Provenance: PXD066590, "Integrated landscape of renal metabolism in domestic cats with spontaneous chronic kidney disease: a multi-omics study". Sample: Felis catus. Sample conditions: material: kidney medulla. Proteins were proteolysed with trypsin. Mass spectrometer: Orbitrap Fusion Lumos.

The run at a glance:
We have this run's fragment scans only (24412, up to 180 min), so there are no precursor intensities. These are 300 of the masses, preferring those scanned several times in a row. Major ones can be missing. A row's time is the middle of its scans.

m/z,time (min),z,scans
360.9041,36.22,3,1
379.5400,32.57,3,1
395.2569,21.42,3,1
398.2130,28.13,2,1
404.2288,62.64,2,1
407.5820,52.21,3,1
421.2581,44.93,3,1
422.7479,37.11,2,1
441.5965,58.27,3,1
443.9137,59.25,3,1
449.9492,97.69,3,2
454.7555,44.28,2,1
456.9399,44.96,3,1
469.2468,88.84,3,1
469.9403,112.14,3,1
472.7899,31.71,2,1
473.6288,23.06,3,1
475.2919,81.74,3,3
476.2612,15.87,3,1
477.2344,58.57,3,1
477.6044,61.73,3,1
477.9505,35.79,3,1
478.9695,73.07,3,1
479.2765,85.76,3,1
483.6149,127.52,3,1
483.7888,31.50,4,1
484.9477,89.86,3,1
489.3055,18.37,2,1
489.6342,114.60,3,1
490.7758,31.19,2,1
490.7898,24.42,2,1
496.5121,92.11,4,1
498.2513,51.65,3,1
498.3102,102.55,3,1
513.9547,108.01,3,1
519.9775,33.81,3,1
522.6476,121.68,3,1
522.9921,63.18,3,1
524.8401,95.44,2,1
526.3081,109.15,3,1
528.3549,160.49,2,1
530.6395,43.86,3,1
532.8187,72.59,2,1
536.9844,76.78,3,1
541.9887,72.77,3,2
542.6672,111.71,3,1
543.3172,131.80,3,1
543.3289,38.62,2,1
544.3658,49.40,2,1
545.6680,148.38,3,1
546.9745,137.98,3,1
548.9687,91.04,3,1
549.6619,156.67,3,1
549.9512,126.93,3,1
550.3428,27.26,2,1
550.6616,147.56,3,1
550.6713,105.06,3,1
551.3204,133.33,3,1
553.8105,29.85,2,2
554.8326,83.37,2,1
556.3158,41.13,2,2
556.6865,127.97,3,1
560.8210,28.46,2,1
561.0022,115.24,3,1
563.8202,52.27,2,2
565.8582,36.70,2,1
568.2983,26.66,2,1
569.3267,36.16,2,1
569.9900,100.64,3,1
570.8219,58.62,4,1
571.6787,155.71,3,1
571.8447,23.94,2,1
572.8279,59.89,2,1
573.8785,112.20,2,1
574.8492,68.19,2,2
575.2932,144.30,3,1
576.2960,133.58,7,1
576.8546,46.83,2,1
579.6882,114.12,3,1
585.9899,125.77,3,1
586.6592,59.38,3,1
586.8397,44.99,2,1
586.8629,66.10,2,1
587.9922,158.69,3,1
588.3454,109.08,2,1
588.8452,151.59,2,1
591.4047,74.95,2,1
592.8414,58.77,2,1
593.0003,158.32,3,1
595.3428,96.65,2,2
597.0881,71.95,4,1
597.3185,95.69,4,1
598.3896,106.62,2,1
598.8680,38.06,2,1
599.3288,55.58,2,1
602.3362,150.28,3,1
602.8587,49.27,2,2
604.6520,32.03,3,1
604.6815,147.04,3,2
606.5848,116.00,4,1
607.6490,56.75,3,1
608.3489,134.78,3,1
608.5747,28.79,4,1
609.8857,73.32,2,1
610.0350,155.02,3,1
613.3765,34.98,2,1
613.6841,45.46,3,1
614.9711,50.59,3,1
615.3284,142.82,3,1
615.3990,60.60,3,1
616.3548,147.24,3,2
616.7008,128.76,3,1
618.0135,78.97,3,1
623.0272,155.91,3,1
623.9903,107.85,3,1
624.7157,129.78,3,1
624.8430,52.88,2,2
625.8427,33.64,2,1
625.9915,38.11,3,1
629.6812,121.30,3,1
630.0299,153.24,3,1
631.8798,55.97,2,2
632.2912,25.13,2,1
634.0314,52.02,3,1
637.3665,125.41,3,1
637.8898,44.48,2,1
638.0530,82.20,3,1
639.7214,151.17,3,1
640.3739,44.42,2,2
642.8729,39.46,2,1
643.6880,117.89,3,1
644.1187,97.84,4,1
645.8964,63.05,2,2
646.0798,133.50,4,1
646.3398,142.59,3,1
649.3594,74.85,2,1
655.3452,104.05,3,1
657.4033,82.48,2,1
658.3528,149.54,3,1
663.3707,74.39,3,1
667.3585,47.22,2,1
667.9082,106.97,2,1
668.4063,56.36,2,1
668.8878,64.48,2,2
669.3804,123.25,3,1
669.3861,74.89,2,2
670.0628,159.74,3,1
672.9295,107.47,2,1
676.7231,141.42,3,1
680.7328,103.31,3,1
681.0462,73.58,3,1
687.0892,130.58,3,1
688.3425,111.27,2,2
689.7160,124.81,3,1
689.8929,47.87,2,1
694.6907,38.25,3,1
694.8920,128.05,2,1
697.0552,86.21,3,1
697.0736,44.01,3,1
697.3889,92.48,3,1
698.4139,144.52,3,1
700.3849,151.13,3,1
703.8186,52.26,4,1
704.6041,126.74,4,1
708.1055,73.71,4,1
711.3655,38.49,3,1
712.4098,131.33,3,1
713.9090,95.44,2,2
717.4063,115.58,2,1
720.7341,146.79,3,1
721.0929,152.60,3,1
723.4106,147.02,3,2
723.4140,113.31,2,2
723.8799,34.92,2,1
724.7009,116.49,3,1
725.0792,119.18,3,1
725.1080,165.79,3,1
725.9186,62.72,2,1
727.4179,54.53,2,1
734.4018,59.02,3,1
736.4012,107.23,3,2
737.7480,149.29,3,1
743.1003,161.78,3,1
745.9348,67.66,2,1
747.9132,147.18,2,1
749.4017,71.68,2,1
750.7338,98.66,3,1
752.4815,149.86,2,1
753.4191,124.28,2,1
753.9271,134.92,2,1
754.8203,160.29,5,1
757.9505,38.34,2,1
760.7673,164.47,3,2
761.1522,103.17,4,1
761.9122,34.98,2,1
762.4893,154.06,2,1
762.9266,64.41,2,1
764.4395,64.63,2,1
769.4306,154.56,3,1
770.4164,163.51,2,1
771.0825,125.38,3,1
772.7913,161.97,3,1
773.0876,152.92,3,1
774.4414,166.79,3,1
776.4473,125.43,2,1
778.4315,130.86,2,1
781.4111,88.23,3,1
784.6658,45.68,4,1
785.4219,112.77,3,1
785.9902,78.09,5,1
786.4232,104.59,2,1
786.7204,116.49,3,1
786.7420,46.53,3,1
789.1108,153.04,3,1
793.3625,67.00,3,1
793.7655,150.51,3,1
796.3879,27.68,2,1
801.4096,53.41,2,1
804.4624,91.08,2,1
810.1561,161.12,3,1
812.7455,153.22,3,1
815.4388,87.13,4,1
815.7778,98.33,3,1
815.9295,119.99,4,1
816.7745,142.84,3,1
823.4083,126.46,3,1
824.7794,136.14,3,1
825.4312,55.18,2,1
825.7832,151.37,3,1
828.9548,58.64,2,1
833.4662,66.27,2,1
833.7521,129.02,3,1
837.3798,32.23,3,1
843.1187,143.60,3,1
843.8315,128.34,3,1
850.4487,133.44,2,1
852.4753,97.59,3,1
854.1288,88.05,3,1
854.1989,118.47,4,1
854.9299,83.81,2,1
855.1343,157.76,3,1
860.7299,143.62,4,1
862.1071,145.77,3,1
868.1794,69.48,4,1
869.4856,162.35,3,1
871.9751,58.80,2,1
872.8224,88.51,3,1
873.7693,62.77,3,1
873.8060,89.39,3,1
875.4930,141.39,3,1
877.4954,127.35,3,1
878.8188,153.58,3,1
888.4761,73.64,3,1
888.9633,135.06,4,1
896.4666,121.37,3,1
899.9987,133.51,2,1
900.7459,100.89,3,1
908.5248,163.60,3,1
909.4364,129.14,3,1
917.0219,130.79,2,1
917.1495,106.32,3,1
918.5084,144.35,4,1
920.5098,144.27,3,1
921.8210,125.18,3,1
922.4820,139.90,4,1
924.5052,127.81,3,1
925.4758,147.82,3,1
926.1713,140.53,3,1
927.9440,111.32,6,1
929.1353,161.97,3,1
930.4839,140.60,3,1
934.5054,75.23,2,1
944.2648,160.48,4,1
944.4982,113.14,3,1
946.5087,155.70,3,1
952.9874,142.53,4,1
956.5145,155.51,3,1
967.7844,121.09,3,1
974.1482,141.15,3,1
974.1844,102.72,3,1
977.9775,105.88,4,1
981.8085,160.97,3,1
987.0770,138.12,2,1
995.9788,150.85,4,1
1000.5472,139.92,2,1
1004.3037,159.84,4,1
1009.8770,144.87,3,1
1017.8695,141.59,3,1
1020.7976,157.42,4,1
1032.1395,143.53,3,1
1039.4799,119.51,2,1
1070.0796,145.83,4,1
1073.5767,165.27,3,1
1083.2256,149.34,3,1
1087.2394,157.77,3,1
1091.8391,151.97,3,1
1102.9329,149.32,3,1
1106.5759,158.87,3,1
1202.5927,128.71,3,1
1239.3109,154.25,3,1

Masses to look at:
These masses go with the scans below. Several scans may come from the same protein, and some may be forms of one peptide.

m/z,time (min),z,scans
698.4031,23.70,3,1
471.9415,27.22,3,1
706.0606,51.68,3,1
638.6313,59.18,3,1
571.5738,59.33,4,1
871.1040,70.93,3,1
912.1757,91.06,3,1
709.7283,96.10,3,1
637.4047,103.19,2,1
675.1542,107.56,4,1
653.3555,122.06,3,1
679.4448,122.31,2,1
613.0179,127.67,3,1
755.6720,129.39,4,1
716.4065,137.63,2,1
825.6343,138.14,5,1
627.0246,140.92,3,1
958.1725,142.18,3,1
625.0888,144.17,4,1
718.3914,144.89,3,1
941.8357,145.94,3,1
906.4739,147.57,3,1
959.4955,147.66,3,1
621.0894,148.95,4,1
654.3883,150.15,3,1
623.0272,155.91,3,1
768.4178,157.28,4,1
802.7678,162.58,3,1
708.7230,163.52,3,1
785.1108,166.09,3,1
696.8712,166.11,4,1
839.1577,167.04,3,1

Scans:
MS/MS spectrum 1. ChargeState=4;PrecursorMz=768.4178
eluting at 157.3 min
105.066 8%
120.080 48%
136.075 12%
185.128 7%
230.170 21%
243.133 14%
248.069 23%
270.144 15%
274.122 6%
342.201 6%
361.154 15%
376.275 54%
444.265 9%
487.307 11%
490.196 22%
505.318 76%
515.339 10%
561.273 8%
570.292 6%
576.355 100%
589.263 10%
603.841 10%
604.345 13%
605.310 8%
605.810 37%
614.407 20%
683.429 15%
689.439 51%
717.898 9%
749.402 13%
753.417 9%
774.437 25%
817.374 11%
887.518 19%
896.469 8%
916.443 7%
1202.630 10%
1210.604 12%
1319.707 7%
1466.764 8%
Proposed sequence: [TMT6plex]-GATGHLLGAAGAVEAAFTALAC[Carbamidomethyl]YYQK[TMT6plex] with an M+1 precursor
Posterior probability: 40%
Also possible: [TMT6plex]-GATGHLLGAAGAVEAAFTALAC[Carbamidomethyl]YYQ[Deamidated]K[TMT6plex] (20%)
Marked peaks (top candidate):
376.275,y1
603.841,b12(2+)
717.898,b14(2+)
753.417,b15(2+)
487.307,y2-NH3
120.080,immonium F
136.075,immonium Y
230.170,tag ion
604.345,b12(2+) iso1

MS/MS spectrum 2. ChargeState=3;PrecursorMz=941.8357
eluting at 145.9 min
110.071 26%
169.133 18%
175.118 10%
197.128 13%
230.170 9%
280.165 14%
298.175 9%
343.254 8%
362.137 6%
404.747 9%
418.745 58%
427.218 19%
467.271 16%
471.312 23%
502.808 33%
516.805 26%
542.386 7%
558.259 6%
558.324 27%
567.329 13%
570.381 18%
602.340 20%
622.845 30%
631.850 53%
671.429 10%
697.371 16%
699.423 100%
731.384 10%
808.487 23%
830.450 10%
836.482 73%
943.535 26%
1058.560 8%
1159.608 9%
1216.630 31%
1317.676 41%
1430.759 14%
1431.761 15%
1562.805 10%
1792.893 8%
Proposed sequence: [TMT6plex]-LQVEHPVTEMITGTDLVEWQLR
Posterior probability: 99%
Marked peaks:
175.118,y1
602.340,y4
731.384,y5
830.450,y6
943.535,y7
1058.560,y8
1159.608,y9
1216.630,y10
1317.676,y11
1430.759,y12
343.254,b1
471.312,b2
570.381,b3
699.423,b4
836.482,b5
418.745,b5(2+)
467.271,b6(2+)
516.805,b7(2+)
567.329,b8(2+)
631.850,b9(2+)
697.371,b10(2+)
558.324,b8-H2O(2+)
622.845,b9-H2O(2+)
542.386,a3
671.429,a4
808.487,a5
169.133,internal PV-CO
197.128,internal PV
280.165,internal PVT-H2O
298.175,internal PVT
362.137,internal TEM
427.218,internal PVTE
558.259,internal PVTEM
110.071,immonium H
230.170,tag ion
1431.761,y12 iso1

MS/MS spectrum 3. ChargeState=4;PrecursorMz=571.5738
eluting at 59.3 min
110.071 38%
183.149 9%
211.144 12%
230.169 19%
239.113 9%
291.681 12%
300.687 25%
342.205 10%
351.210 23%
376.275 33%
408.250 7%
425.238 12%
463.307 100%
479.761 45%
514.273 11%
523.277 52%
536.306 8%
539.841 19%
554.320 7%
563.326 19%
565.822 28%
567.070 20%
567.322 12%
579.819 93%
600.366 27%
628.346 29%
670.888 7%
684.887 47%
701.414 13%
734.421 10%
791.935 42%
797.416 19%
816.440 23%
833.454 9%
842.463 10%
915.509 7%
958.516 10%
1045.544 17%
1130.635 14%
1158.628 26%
Proposed sequence: [TMT6plex]-RETNLDSLPLVDTHSK[TMT6plex]
Posterior probability: 99%
Marked peaks:
376.275,y1
463.307,y2
600.366,y3
300.687,y3(2+)
701.414,y4
351.210,y4(2+)
816.440,y5
915.509,y6
563.326,y8(2+)
958.516,b6
479.761,b6(2+)
1045.544,b7
523.277,b7(2+)
1158.628,b8
579.819,b8(2+)
628.346,b9(2+)
684.887,b10(2+)
734.421,b11(2+)
791.935,b12(2+)
842.463,b13(2+)
291.681,y3-H2O(2+)
342.205,y4-H2O(2+)
554.320,y8-H2O(2+)
514.273,b7-H2O(2+)
833.454,b13-H2O(2+)
1130.635,a8
567.070,precursor-H2O(4+)
567.322,precursor-NH3(4+)
183.149,internal LP-CO
211.144,internal LP
239.113,internal TH
425.238,internal PLVD
110.071,immonium H
230.169,tag ion

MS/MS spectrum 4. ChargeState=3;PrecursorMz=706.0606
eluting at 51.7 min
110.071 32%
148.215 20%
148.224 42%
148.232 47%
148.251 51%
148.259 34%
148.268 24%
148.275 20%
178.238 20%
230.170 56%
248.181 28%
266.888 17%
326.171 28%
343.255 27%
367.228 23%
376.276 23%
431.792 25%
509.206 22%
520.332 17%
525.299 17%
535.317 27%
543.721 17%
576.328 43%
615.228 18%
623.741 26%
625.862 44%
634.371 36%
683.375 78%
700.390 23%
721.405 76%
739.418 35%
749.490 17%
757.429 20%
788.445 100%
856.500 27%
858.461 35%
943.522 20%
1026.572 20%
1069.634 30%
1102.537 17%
Proposed sequence: [TMT6plex]-LESPTVSTLTHSNSGK[TMT6plex]
Posterior probability: 99%
Marked peaks:
376.276,y1
520.332,y3
634.371,y4
721.405,y5
858.461,y6
343.255,b1
757.429,b5
856.500,b6
943.522,b7
739.418,b5-H2O
1026.572,b8-H2O
700.390,precursor-NH3(3+)
110.071,immonium H
230.170,tag ion

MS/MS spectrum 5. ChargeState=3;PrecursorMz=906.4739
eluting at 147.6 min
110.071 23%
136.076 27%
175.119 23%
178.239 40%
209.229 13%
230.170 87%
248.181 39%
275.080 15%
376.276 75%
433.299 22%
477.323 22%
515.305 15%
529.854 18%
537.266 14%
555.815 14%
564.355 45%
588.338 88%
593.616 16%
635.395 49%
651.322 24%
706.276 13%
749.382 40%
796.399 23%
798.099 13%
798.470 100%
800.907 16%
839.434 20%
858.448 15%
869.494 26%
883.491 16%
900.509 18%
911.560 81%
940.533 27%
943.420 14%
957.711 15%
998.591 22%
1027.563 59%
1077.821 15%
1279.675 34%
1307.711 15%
Proposed sequence: [TMT6plex]-VAGMPLISSTC[Carbamidomethyl]NMVSAAYASTK[TMT6plex]
Posterior probability: 99%
Marked peaks:
376.276,y1
477.323,y2
564.355,y3
635.395,y4
869.494,y6
940.533,y7
1027.563,y8
588.338,b4
798.470,b6
911.560,b7
998.591,b8
275.080,internal C[Carbamidomethyl]N
136.076,immonium Y
230.170,tag ion

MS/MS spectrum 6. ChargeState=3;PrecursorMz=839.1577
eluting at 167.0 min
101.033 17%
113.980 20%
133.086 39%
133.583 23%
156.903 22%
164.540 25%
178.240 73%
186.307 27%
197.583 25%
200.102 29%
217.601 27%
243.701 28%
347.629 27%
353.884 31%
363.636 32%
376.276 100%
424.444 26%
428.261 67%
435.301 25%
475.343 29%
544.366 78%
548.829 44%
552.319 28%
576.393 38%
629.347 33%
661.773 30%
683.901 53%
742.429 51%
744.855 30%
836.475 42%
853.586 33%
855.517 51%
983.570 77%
Proposed sequence: [TMT6plex]-AQEALLQLAQALSLMETVK[TMT6plex]
Posterior probability: 90%
Marked peaks:
376.276,y1
475.343,y2
576.393,y3
836.475,y5
629.347,b4
742.429,b5
855.517,b6
983.570,b7

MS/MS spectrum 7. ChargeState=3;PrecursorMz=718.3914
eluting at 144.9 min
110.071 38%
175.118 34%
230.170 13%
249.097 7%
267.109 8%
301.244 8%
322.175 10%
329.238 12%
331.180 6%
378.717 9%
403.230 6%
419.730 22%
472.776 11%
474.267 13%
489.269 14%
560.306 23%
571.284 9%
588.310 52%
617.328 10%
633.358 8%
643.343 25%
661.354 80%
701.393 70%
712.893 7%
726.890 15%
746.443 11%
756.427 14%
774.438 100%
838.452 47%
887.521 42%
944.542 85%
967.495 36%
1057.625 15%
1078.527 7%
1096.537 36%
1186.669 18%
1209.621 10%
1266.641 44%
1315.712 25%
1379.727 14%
Proposed sequence: [TMT6plex]-VC[Carbamidomethyl]ATLLGLEEHLNALDR
Posterior probability: 99%
Marked peaks:
175.118,y1
403.230,y3
474.267,y4
588.310,y5
701.393,y6
838.452,y7
419.730,y7(2+)
967.495,y8
1096.537,y9
1209.621,y10
1266.641,y11
1379.727,y12
329.238,b1
489.269,b2
560.306,b3
661.354,b4
774.438,b5
887.521,b6
944.542,b7
1057.625,b8
1186.669,b9
1315.712,b10
726.890,b11(2+)
571.284,y5-NH3
1078.527,y9-H2O
643.343,b4-H2O
756.427,b5-H2O
301.244,a1
633.358,a4
746.443,a5
249.097,internal EH-H2O
267.109,internal EH
110.071,immonium H
230.170,tag ion

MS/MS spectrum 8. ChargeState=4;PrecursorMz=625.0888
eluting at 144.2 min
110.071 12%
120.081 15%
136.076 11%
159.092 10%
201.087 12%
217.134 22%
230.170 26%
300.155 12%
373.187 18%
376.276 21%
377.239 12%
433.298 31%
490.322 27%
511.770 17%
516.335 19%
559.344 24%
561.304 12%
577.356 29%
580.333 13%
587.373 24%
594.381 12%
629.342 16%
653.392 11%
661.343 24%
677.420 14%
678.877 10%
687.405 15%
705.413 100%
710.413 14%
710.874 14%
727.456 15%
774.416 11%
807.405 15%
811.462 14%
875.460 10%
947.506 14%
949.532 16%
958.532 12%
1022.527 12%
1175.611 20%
Proposed sequence: [TMT6plex]-FLSQPFQVAEVFTGHM[Oxidation]GK[TMT6plex]
Posterior probability: 99%
Marked peaks:
376.276,y1
433.298,y2
580.333,y3
774.416,y5
875.460,y6
1022.527,y7
511.770,y7(2+)
561.304,y8(2+)
661.343,y10(2+)
710.874,y11(2+)
377.239,b1
490.322,b2
577.356,b3
705.413,b4
949.532,b6
516.335,y3-CH4SO
653.392,y4-CH4SO
710.413,y5-CH4SO
811.462,y6-CH4SO
958.532,y7-CH4SO
629.342,y10-CH4SO(2+)
678.877,y11-CH4SO(2+)
559.344,b3-H2O
687.405,b4-H2O
677.420,a4
201.087,internal AE
300.155,internal VAE
373.187,internal QPF
110.071,immonium H
120.081,immonium F
230.170,tag ion

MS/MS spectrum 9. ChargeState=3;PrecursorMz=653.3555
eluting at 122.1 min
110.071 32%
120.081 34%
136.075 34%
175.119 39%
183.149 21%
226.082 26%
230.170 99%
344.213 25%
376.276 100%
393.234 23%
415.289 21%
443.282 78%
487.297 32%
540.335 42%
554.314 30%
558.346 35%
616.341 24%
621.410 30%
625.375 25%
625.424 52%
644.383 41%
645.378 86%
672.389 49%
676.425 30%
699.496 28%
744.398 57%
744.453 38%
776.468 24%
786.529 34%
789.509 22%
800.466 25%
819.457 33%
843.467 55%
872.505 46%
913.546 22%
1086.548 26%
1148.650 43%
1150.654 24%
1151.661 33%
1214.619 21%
Proposed sequence: [TMT6plex]-TLNSVQNEVQEALQR
Posterior probability: 99%
Marked peaks:
175.119,y1
487.297,y4
616.341,y5
744.398,y6
843.467,y7
1086.548,y9
1214.619,y10
558.346,b3
645.378,b4
744.453,b5
872.505,b6
540.335,b3-H2O
230.170,tag ion

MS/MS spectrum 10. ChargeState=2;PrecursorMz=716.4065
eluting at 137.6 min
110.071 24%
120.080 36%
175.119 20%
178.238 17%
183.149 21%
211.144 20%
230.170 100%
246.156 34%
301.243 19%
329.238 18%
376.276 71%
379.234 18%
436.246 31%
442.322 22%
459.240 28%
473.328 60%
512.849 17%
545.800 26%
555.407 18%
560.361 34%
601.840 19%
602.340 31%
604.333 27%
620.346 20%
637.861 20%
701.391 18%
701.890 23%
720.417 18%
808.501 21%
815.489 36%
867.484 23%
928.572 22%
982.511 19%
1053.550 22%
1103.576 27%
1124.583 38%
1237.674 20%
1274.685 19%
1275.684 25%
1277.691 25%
Proposed sequence: [TMT6plex]-VLLMELEEAR
Posterior probability: 99%
Marked peaks:
175.119,y1
246.156,y2
1103.576,y9
329.238,b1
442.322,b2
555.407,b3
815.489,b5
928.572,b6
301.243,a1
230.170,tag ion

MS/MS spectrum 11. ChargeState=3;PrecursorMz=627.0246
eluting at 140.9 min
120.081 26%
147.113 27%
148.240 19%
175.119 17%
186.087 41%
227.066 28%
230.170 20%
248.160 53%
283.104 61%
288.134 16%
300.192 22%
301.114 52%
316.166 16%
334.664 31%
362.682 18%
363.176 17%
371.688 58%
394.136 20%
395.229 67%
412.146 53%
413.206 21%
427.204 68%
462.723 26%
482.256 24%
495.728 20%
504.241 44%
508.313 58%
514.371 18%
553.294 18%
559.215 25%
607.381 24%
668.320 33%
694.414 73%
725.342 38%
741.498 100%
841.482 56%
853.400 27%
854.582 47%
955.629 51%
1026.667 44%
Proposed sequence: [TMT6plex]-HDADGQATLLNLLLR
Posterior probability: 99%
Marked peaks:
175.119,y1
514.371,y4
741.498,y6
854.582,y7
955.629,y8
1026.667,y9
482.256,b2
553.294,b3
668.320,b4
334.664,b4(2+)
725.342,b5
363.176,b5(2+)
853.400,b6
427.204,b6(2+)
462.723,b7(2+)
504.241,b8-H2O(2+)
186.087,internal GQ
301.114,internal DGQ
230.170,tag ion

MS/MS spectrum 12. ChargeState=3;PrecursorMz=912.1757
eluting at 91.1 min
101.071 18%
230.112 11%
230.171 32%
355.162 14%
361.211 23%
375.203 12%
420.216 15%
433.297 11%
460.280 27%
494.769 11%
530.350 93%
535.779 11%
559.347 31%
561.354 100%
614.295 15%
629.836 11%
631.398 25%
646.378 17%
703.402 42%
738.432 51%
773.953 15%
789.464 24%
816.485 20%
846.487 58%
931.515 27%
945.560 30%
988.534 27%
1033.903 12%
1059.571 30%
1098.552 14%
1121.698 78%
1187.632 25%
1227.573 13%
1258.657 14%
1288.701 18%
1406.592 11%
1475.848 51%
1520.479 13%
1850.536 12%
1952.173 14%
Proposed sequence: none found

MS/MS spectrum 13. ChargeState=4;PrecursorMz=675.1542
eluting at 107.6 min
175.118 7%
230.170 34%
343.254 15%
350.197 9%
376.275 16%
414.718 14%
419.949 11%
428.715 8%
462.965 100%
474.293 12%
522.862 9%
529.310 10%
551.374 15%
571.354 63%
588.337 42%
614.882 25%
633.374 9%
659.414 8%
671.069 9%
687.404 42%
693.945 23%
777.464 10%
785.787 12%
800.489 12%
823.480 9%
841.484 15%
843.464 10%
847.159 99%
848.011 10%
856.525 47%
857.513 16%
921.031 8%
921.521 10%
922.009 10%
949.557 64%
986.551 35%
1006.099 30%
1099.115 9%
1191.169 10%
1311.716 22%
Proposed sequence: [TMT6plex]-IMNVIGEPIDERGPIK[TMT6plex]TK[TMT6plex]
Posterior probability: 99%
Marked peaks:
376.275,y1
522.862,y5(2+)
551.374,y6(2+)
419.949,y7(3+)
693.945,y8(2+)
462.965,y8(3+)
856.525,y11(2+)
571.354,y11(3+)
949.557,y13(2+)
633.374,y13(3+)
1006.099,y14(2+)
671.069,y14(3+)
785.787,y17(3+)
343.254,b1
474.293,b2
588.337,b3
687.404,b4
800.489,b5
857.513,b6
986.551,b7
1311.716,b10
848.011,y11-NH3(2+)
659.414,a4
230.170,tag ion

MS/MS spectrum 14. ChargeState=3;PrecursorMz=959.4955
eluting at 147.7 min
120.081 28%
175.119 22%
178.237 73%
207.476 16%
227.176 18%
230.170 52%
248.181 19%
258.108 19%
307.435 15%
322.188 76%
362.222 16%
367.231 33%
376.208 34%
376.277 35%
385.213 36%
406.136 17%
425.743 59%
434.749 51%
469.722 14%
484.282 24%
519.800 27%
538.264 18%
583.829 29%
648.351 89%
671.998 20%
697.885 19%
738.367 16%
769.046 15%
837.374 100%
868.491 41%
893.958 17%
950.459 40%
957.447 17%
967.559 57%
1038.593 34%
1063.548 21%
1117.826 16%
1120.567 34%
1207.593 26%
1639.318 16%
Proposed sequence: [TMT6plex]-HPFASVVAQEVFQSGIIPSDTDFR
Posterior probability: 99%
Marked peaks:
175.119,y1
322.188,y2
538.264,y4
837.374,y7
950.459,y8
1063.548,y9
1120.567,y10
1207.593,y11
367.231,b1
385.213,b5(2+)
868.491,b6
434.749,b6(2+)
967.559,b7
484.282,b7(2+)
1038.593,b8
519.800,b8(2+)
583.829,b9(2+)
648.351,b10(2+)
697.885,b11(2+)
376.208,b5-H2O(2+)
425.743,b6-H2O(2+)
227.176,internal II
258.108,internal QE
120.081,immonium F
230.170,tag ion

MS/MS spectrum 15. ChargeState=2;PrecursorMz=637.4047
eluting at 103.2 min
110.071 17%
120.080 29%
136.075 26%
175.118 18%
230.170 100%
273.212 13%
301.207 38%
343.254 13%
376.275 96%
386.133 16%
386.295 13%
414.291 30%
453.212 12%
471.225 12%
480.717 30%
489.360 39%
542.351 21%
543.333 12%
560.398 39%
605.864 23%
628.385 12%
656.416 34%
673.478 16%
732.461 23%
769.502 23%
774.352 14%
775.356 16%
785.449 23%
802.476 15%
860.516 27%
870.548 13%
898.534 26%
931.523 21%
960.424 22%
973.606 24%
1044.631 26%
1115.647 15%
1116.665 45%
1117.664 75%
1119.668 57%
Proposed sequence: [TMT6plex]-AIQGWLK[TMT6plex]
Posterior probability: 98%
Marked peaks:
376.275,y1
489.360,y2
732.461,y4
860.516,y5
973.606,y6
301.207,b1
414.291,b2
542.351,b3
785.449,b5
898.534,b6
273.212,a1
386.295,a2
230.170,tag ion

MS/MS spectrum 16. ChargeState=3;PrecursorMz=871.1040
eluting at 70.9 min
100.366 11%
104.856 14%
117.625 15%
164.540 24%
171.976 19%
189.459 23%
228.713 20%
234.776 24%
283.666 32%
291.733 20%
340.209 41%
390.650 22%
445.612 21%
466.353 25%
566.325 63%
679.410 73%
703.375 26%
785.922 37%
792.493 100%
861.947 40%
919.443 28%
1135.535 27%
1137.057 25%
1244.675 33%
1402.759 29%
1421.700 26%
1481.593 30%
Proposed sequence: [TMT6plex]-HQALLPLQC[Carbamidomethyl]GETDSELSAQER
Posterior probability: 90%
Marked peaks:
703.375,y6
919.443,y8
1135.535,y10
566.325,b3
283.666,b3(2+)
679.410,b4
340.209,b4(2+)
792.493,b5

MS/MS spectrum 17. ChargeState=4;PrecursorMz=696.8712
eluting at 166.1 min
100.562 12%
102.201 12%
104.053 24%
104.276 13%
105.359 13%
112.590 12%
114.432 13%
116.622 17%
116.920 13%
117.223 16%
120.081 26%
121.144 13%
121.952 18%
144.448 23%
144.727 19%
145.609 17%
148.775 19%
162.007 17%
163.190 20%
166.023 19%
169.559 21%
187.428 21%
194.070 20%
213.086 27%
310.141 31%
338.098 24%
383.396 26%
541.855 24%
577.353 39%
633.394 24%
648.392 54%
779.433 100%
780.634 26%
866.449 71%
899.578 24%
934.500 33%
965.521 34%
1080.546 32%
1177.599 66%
Proposed sequence: [TMT6plex]-SLFAMPETAIGLFPDVGGGYFLPR
Posterior probability: 90%
Marked peaks:
866.449,y8
965.521,y9
1080.546,y10
577.353,b3
648.392,b4
779.433,b5
1177.599,b9
213.086,internal PD
104.053,immonium M
120.081,immonium F

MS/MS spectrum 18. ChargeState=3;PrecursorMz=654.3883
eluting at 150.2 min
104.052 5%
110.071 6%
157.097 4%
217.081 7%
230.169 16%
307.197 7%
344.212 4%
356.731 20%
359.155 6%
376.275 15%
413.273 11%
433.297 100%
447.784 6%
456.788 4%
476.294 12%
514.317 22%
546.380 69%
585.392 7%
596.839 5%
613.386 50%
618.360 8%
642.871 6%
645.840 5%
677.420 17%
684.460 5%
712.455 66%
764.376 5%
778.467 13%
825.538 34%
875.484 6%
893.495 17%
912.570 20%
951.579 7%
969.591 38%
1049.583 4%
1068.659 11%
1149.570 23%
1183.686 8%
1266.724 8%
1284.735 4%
Proposed sequence: [TMT6plex]-VGQVVLSGVDTMLGK[TMT6plex]
Posterior probability: 99%
Marked peaks:
376.275,y1
433.297,y2
546.380,y3
677.420,y4
778.467,y5
893.495,y6
1049.583,y8
514.317,b3
613.386,b4
712.455,b5
825.538,b6
912.570,b7
969.591,b8
1068.659,b9
1183.686,b10
1284.735,b11
875.484,y6-H2O
951.579,b8-H2O
1266.724,b11-H2O
585.392,a4
684.460,a5
157.097,internal GV
217.081,internal DT
359.155,internal SGVD
104.052,immonium M
230.169,tag ion

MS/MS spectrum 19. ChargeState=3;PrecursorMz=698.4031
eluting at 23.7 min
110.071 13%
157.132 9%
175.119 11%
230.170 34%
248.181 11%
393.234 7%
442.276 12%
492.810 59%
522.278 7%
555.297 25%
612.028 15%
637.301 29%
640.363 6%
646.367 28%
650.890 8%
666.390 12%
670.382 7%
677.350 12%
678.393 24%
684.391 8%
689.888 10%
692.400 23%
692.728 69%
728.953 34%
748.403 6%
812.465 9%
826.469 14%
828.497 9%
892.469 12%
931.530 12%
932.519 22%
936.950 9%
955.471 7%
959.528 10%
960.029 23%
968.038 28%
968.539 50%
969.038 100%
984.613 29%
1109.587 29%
Proposed sequence: [TMT6plex]-YEDK[TMT6plex]DGK[TMT6plex]QPIGR
Posterior probability: 99%
Marked peaks:
175.119,y1
442.276,y4
984.613,y7
492.810,y7(2+)
728.953,y9(2+)
393.234,b1
522.278,b2
637.301,b3
1109.587,b5
555.297,b5(2+)
826.469,b8(2+)
931.530,b10(2+)
692.400,precursor-H2O(3+)
692.728,precursor-NH3(3+)
230.170,tag ion

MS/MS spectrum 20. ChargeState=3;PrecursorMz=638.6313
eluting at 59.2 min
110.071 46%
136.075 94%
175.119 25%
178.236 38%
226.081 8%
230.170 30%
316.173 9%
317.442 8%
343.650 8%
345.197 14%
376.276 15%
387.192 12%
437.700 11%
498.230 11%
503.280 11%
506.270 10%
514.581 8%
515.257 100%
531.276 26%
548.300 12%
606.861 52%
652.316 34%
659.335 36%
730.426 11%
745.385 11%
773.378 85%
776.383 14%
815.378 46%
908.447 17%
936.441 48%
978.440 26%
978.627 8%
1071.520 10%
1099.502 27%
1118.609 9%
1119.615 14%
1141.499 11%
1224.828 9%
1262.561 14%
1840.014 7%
Proposed sequence: [TMT6plex]-DWQNYYYHPQDR
Posterior probability: 99%
Marked peaks:
175.119,y1
515.257,y4
652.316,y5
815.378,y6
978.440,y7
1141.499,y8
345.197,b1
531.276,b2
659.335,b3
773.378,b4
936.441,b5
1099.502,b6
1262.561,b7
498.230,y4-NH3
503.280,a2
745.385,a4
908.447,a5
110.071,immonium H
136.075,immonium Y
230.170,tag ion

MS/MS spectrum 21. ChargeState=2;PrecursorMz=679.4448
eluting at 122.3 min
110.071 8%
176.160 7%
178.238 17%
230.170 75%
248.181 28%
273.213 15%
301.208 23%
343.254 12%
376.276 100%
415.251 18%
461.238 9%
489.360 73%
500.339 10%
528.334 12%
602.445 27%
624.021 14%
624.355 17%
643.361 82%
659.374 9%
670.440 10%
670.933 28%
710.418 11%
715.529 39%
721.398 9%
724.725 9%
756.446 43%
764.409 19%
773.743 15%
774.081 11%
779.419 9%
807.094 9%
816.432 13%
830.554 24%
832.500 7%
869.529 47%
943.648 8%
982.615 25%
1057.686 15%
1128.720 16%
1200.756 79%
Proposed sequence: [TMT6plex]-ANLDILIK[TMT6plex]
Posterior probability: 99%
Marked peaks:
376.276,y1
489.360,y2
602.445,y3
715.529,y4
830.554,y5
943.648,y6
1057.686,y7
301.208,b1
415.251,b2
528.334,b3
643.361,b4
756.446,b5
869.529,b6
982.615,b7
273.213,a1
500.339,a3
670.440,precursor-H2O(2+)
670.933,precursor-NH3(2+)
230.170,tag ion

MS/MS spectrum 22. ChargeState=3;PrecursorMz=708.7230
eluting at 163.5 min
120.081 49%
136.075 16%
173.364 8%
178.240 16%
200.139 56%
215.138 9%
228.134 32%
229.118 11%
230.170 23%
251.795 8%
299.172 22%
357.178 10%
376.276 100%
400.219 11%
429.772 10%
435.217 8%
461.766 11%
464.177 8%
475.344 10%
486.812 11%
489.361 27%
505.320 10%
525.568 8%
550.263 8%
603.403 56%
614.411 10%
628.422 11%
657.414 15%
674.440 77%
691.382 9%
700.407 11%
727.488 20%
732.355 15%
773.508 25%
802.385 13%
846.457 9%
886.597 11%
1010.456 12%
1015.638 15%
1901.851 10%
Proposed sequence: NLATAYDNFVELVANLK[TMT6plex]
Posterior probability: 99%
Marked peaks:
376.276,y1
489.361,y2
603.403,y3
674.440,y4
773.508,y5
886.597,y6
1015.638,y7
228.134,b2
299.172,b3
400.219,b4
1010.456,b9
657.414,y4-NH3
200.139,a2
229.118,internal VE
464.177,internal AYDN
120.081,immonium F
136.075,immonium Y
230.170,tag ion

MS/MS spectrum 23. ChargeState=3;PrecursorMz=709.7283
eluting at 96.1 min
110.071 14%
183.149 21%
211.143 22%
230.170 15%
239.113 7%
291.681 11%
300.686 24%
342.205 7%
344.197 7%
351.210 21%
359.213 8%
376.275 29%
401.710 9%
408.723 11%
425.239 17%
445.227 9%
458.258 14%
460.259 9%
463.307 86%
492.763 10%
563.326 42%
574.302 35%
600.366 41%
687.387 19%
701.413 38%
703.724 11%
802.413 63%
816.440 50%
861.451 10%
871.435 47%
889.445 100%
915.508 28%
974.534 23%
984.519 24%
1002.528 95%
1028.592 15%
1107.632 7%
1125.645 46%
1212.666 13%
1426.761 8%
Compared with scan 3, this peptide measures about 156.10 Da lighter. The peaks in common include scan 3's y2, y3, y3(2+), y4, y4(2+), y5, y6 and y8(2+). Moved by the same mass: that scan's b6 to 802.413 (b5 here), b7 to 889.445 (b6 here), b8 to 1002.528 (b7 here).
Proposed sequence: [TMT6plex]-ETNLDSLPLVDTHSK[TMT6plex]
Posterior probability: 99%
Marked peaks:
376.275,y1
463.307,y2
600.366,y3
300.686,y3(2+)
701.413,y4
351.210,y4(2+)
816.440,y5
408.723,y5(2+)
915.508,y6
458.258,y6(2+)
1028.592,y7
1125.645,y8
563.326,y8(2+)
359.213,b1
460.259,b2
574.302,b3
687.387,b4
802.413,b5
889.445,b6
1002.528,b7
1212.666,b9
1426.761,b11
291.681,y3-H2O(2+)
342.205,y4-H2O(2+)
1107.632,y8-H2O
871.435,b6-H2O
984.519,b7-H2O
861.451,a6
974.534,a7
703.724,precursor-H2O(3+)
183.149,internal LP-CO
211.143,internal LP
239.113,internal TH
425.239,internal PLVD
110.071,immonium H
230.170,tag ion

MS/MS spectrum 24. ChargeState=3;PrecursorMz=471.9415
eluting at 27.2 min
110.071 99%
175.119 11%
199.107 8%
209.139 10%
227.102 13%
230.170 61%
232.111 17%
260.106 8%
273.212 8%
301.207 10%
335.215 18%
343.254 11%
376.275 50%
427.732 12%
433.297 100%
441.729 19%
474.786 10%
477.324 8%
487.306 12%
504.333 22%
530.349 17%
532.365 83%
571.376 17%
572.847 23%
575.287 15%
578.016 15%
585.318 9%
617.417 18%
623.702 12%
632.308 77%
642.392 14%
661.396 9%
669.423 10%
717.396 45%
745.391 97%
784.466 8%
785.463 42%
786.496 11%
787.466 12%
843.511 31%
Proposed sequence: [TMT6plex]-DTEGLHVGK[TMT6plex]
Posterior probability: 99%
Marked peaks:
376.275,y1
433.297,y2
532.365,y3
669.423,y4
335.215,y4(2+)
575.287,b3
632.308,b4
745.391,b5
441.729,b6(2+)
717.396,a5
110.071,immonium H
230.170,tag ion

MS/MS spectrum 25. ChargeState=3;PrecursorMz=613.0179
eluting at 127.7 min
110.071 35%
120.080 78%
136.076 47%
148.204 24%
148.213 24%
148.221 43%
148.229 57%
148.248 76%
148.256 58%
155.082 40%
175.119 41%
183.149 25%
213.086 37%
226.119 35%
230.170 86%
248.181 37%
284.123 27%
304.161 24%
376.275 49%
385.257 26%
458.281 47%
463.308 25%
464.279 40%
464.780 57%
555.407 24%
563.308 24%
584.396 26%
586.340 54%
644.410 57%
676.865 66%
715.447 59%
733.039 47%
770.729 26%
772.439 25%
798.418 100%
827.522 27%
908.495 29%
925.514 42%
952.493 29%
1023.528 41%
Proposed sequence: [TMT6plex]-LDQPDPGAVATAAILR
Posterior probability: 99%
Marked peaks:
175.119,y1
644.410,y6
715.447,y7
458.281,b2
586.340,b3
798.418,b5
952.493,b7
1023.528,b8
226.119,internal PGA
230.170,tag ion

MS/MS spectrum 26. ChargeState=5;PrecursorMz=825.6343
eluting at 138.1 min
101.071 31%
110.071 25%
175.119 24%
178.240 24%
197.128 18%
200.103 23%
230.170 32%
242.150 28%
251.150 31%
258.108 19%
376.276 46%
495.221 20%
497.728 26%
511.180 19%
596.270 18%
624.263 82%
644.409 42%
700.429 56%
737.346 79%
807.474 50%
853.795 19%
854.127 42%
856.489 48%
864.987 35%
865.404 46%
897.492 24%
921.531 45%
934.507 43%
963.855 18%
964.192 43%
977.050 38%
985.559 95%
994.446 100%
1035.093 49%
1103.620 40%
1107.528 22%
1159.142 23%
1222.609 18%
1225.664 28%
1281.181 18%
Proposed sequence: LHDEEIQELQAQIQDQHVQIDVDVSK[TMT6plex]PDLTAALR
Posterior probability: 99%
Marked peaks:
175.119,y1
644.409,y6
856.489,y8
700.429,y11(2+)
807.474,y13(2+)
864.987,y14(2+)
921.531,y15(2+)
985.559,y16(2+)
1035.093,y17(2+)
1103.620,y18(2+)
897.492,y22(3+)
963.855,y24(3+)
251.150,b2
495.221,b4
624.263,b5
737.346,b6
865.404,b7
994.446,b8
497.728,b8(2+)
1107.528,b9
977.050,y16-NH3(2+)
1159.142,y19-NH3(2+)
596.270,a5
200.103,internal QA
242.150,internal IQ
258.108,internal QE
511.180,internal HDEE
101.071,immonium Q
110.071,immonium H
230.170,tag ion
964.192,y24(3+) iso1

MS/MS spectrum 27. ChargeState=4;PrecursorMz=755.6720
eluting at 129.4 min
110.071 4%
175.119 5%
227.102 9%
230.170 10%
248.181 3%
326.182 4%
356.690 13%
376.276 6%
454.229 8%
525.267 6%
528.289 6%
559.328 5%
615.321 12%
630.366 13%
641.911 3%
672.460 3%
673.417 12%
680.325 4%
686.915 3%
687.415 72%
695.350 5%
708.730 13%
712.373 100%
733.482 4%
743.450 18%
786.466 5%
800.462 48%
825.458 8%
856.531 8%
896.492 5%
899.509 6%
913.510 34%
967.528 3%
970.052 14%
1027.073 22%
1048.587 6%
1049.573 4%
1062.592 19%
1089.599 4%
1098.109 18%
Proposed sequence: [TMT6plex]-DTIALLC[Carbamidomethyl]K[TMT6plex]PEPELNAAIPSANPAR
Posterior probability: 99%
Marked peaks:
175.119,y1
528.289,y5
615.321,y6
712.373,y7
356.690,y7(2+)
825.458,y8
896.492,y9
967.528,y10
559.328,b3
630.366,b4
743.450,b5
856.531,b6
687.415,b8(2+)
800.462,b10(2+)
913.510,b12(2+)
970.052,b13(2+)
1027.073,b14(2+)
1062.592,b15(2+)
1098.109,b16(2+)
326.182,y3-NH3
695.350,y7-NH3
1089.599,b16-NH3(2+)
227.102,internal PE
454.229,internal PELN
525.267,internal PELNA
680.325,internal PEPELN
230.170,tag ion

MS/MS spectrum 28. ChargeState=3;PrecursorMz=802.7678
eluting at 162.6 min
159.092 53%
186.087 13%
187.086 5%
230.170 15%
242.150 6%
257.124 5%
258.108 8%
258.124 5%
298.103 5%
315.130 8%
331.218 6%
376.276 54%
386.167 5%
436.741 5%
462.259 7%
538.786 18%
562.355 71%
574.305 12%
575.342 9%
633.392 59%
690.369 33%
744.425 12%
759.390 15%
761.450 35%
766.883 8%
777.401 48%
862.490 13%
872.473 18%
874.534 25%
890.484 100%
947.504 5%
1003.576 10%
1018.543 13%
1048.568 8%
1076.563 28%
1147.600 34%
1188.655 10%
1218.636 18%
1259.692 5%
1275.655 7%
Proposed sequence: [TMT6plex]-TMLDSLWAAGQELQAWK[TMT6plex]
Posterior probability: 99%
Marked peaks:
376.276,y1
562.355,y2
633.392,y3
761.450,y4
874.534,y5
1003.576,y6
1188.655,y8
1259.692,y9
331.218,b1
462.259,b2
575.342,b3
690.369,b4
777.401,b5
890.484,b6
1076.563,b7
1147.600,b8
1218.636,b9
1275.655,b10
744.425,y4-NH3
759.390,b5-H2O
872.473,b6-H2O
862.490,a6
1048.568,a7
186.087,internal GQ
242.150,internal LQ
257.124,internal AGQ
258.108,internal QE
258.124,internal WA
315.130,internal GQE
386.167,internal AGQE
159.092,immonium W
230.170,tag ion

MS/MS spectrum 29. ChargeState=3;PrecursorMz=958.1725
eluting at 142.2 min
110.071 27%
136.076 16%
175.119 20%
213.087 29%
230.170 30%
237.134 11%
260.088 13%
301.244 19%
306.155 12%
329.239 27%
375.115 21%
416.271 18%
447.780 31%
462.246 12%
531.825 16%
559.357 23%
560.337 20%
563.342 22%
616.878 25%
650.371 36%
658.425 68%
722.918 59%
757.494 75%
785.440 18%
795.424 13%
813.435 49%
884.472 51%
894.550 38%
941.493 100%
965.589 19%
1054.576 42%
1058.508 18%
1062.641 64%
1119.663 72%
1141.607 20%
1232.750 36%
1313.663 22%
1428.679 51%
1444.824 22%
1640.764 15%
Proposed sequence: [TMT6plex]-VSFSYAGLSGDDPDLGPAHVVTVIAR
Posterior probability: 99%
Marked peaks:
175.119,y1
559.357,y5
658.425,y6
757.494,y7
894.550,y8
447.780,y8(2+)
965.589,y9
1062.641,y10
531.825,y10(2+)
1119.663,y11
560.337,y11(2+)
1232.750,y12
616.878,y12(2+)
1444.824,y14
722.918,y14(2+)
329.239,b1
416.271,b2
563.342,b3
650.371,b4
813.435,b5
884.472,b6
941.493,b7
1054.576,b8
1141.607,b9
1313.663,b11
1428.679,b12
1640.764,b14
1058.508,b19(2+)
795.424,b5-H2O
301.244,a1
785.440,a5
213.087,internal DP
237.134,internal HV
260.088,internal SGD
306.155,internal PAH
375.115,internal SGDD
110.071,immonium H
136.076,immonium Y
230.170,tag ion

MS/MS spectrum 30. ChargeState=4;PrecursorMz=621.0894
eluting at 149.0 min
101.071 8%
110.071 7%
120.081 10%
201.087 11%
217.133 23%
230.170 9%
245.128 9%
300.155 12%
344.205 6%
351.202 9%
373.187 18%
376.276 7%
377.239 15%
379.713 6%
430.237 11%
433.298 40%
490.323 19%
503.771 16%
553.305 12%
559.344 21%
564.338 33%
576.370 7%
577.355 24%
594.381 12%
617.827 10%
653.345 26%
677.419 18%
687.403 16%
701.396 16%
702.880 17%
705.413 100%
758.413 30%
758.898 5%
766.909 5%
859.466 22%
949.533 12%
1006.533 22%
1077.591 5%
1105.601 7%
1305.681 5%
Relative to scan 8, this peptide measures about 16.00 Da lighter. Recurring here: scan 8's b1, b2, b3, b4, b6, y1 and y2. Shifted by that mass, divided by the ion's charge: that scan's y3 to 564.338, y5 to 758.413, y6 to 859.466, y7 to 1006.533, y7(2+) to 503.771.
Proposed sequence: [TMT6plex]-FLSQPFQVAEVFTGHMGK[TMT6plex]
Posterior probability: 99%
Marked peaks:
376.276,y1
433.298,y2
564.338,y3
701.396,y4
351.202,y4(2+)
758.413,y5
379.713,y5(2+)
859.466,y6
430.237,y6(2+)
1006.533,y7
503.771,y7(2+)
1105.601,y8
553.305,y8(2+)
617.827,y9(2+)
1305.681,y10
653.345,y10(2+)
702.880,y11(2+)
766.909,y12(2+)
377.239,b1
490.323,b2
577.355,b3
705.413,b4
949.533,b6
1077.591,b7
559.344,b3-H2O
687.403,b4-H2O
677.419,a4
201.087,internal AE
217.133,internal PF-CO
245.128,internal PF
300.155,internal VAE
373.187,internal QPF
101.071,immonium Q
110.071,immonium H
120.081,immonium F
230.170,tag ion

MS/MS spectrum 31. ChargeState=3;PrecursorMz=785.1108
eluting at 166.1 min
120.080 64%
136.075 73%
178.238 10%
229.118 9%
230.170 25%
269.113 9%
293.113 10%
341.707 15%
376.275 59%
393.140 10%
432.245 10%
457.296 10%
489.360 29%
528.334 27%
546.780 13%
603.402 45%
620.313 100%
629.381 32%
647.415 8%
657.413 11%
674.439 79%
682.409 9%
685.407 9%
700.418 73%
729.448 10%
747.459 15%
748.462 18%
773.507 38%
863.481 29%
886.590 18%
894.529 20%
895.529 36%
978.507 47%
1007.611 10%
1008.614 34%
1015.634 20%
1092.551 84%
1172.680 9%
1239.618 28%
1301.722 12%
Against scan 22, the neutral mass is about 229.16 Da heavier. The peaks in common include that scan's y1, y2, y3, y4, y5, y6 and y7. Moved by the same mass: scan 22's b2 to 457.296, b3 to 528.334, b4 to 629.381, b9 to 1239.618.
Proposed sequence: [TMT6plex]-NLATAYDNFVELVANLK[TMT6plex]
Posterior probability: 99%
Marked peaks:
376.275,y1
489.360,y2
603.402,y3
674.439,y4
773.507,y5
886.590,y6
1015.634,y7
457.296,b2
528.334,b3
629.381,b4
700.418,b5
863.481,b6
978.507,b7
1092.551,b8
1239.618,b9
657.413,y4-NH3
682.409,b5-H2O
229.118,internal VE
393.140,internal YDN
120.080,immonium F
136.075,immonium Y
230.170,tag ion

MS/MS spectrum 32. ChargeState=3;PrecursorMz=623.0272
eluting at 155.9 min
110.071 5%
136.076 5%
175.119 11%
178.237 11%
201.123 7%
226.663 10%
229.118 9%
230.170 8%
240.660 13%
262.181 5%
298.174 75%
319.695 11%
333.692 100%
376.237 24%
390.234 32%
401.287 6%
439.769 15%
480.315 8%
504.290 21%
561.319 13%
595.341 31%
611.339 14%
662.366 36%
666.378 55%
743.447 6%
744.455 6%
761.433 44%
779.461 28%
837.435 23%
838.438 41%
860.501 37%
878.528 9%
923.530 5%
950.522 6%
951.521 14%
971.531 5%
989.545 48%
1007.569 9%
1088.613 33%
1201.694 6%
Proposed sequence: [TMT6plex]-LHDAIVEVVTC[Carbamidomethyl]LLR
Posterior probability: 99%
Marked peaks:
175.119,y1
401.287,y3
561.319,y4
662.366,y5
761.433,y6
860.501,y7
989.545,y8
1088.613,y9
1201.694,y10
480.315,b2
240.660,b2(2+)
595.341,b3
298.174,b3(2+)
666.378,b4
333.692,b4(2+)
779.461,b5
390.234,b5(2+)
878.528,b6
439.769,b6(2+)
1007.569,b7
504.290,b7(2+)
971.531,y8-H2O
201.123,internal VT
229.118,internal VE
110.071,immonium H
230.170,tag ion

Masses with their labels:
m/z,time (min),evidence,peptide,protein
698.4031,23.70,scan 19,[TMT6plex]-YEDK[TMT6plex]DGK[TMT6plex]QPIGR,NADP-dependent oxidoreductase domain-containing protein (A0ABI7ZPU9)
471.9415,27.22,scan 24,[TMT6plex]-DTEGLHVGK[TMT6plex],ACADSB
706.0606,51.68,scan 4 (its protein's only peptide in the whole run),[TMT6plex]-LESPTVSTLTHSNSGK[TMT6plex],PYCR2 (rests on one peptide)
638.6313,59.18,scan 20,[TMT6plex]-DWQNYYYHPQDR,HNRNPUL2
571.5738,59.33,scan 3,[TMT6plex]-RETNLDSLPLVDTHSK[TMT6plex],VIM
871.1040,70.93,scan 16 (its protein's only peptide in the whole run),[TMT6plex]-HQALLPLQC[Carbamidomethyl]GETDSELSAQER,CASR (rests on one peptide)
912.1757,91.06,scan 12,unknown,-
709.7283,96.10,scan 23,[TMT6plex]-ETNLDSLPLVDTHSK[TMT6plex],VIM
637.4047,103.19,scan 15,[TMT6plex]-AIQGWLK[TMT6plex],TKFC
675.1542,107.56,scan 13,[TMT6plex]-IMNVIGEPIDERGPIK[TMT6plex]TK[TMT6plex],ATP5F1B
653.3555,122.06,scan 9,[TMT6plex]-TLNSVQNEVQEALQR,TPR
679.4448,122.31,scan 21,[TMT6plex]-ANLDILIK[TMT6plex],Feca-DRA
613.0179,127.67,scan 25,[TMT6plex]-LDQPDPGAVATAAILR,TKFC
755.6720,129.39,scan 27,[TMT6plex]-DTIALLC[Carbamidomethyl]K[TMT6plex]PEPELNAAIPSANPAR,PDCD6IP
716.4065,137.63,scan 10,[TMT6plex]-VLLMELEEAR,TPR
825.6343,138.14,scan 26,LHDEEIQELQAQIQDQHVQIDVDVSK[TMT6plex]PDLTAALR,VIM
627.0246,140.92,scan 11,[TMT6plex]-HDADGQATLLNLLLR,PSMD3
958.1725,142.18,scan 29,[TMT6plex]-VSFSYAGLSGDDPDLGPAHVVTVIAR,TMEM43
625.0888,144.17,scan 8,[TMT6plex]-FLSQPFQVAEVFTGHM[Oxidation]GK[TMT6plex],ATP5F1B
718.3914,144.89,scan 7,[TMT6plex]-VC[Carbamidomethyl]ATLLGLEEHLNALDR,TKFC
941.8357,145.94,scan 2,[TMT6plex]-LQVEHPVTEMITGTDLVEWQLR,MCCC1
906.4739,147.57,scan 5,[TMT6plex]-VAGMPLISSTC[Carbamidomethyl]NMVSAAYASTK[TMT6plex],PLIN3
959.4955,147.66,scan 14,[TMT6plex]-HPFASVVAQEVFQSGIIPSDTDFR,ERMP1
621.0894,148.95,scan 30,[TMT6plex]-FLSQPFQVAEVFTGHMGK[TMT6plex],ATP5F1B
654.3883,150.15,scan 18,[TMT6plex]-VGQVVLSGVDTMLGK[TMT6plex],PLIN3
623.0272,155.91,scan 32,[TMT6plex]-LHDAIVEVVTC[Carbamidomethyl]LLR,Dynamin-1-like protein (A0ABI7Y544)
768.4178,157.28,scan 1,[TMT6plex]-GATGHLLGAAGAVEAAFTALAC[Carbamidomethyl]YYQK[TMT6plex] with an M+1 precursor (only a guess),"OXSM, if the peptide is right"
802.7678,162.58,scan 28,[TMT6plex]-TMLDSLWAAGQELQAWK[TMT6plex],TKFC
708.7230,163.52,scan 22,NLATAYDNFVELVANLK[TMT6plex],PDCD6IP
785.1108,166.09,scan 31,[TMT6plex]-NLATAYDNFVELVANLK[TMT6plex],PDCD6IP
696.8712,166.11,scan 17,[TMT6plex]-SLFAMPETAIGLFPDVGGGYFLPR,HIBCH
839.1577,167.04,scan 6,[TMT6plex]-AQEALLQLAQALSLMETVK[TMT6plex],PLIN3

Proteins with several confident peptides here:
- Scans 3, 23 and 26: 3 peptides of Vimentin (VIM, A0ABI7YXG4). These scans cover residues 237-270 and 424-439 of its 466 residues.
- Scans 5, 6 and 18: 3 peptides of Perilipin (PLIN3, A0ABI8AS21). These scans cover residues 35-56, 191-205 and 275-293 of its 444 residues.
- Scans 7, 15, 25 and 28: 4 peptides of Triokinase/FMN cyclase (TKFC, A0ABI8ABE6). These scans cover residues 381-397, 414-420, 494-510 and 552-567 of its 578 residues.
- Scans 8, 13 and 30: 2 peptides of ATP synthase subunit beta (ATP5F1B, A0ABI7XJT4). These scans cover residues 144-161 and 463-480 of its 528 residues.
- Scans 9 and 10: 2 peptides of Nucleoprotein TPR (TPR, A0ABI7WAT2). These scans cover residues 638-647 and 1175-1189 of its 2498 residues.
- Scans 22, 27 and 31: 2 peptides of BRO1 domain-containing protein (PDCD6IP, A0ABI7WBL9). These scans cover residues 523-546 and 660-676 of its 882 residues.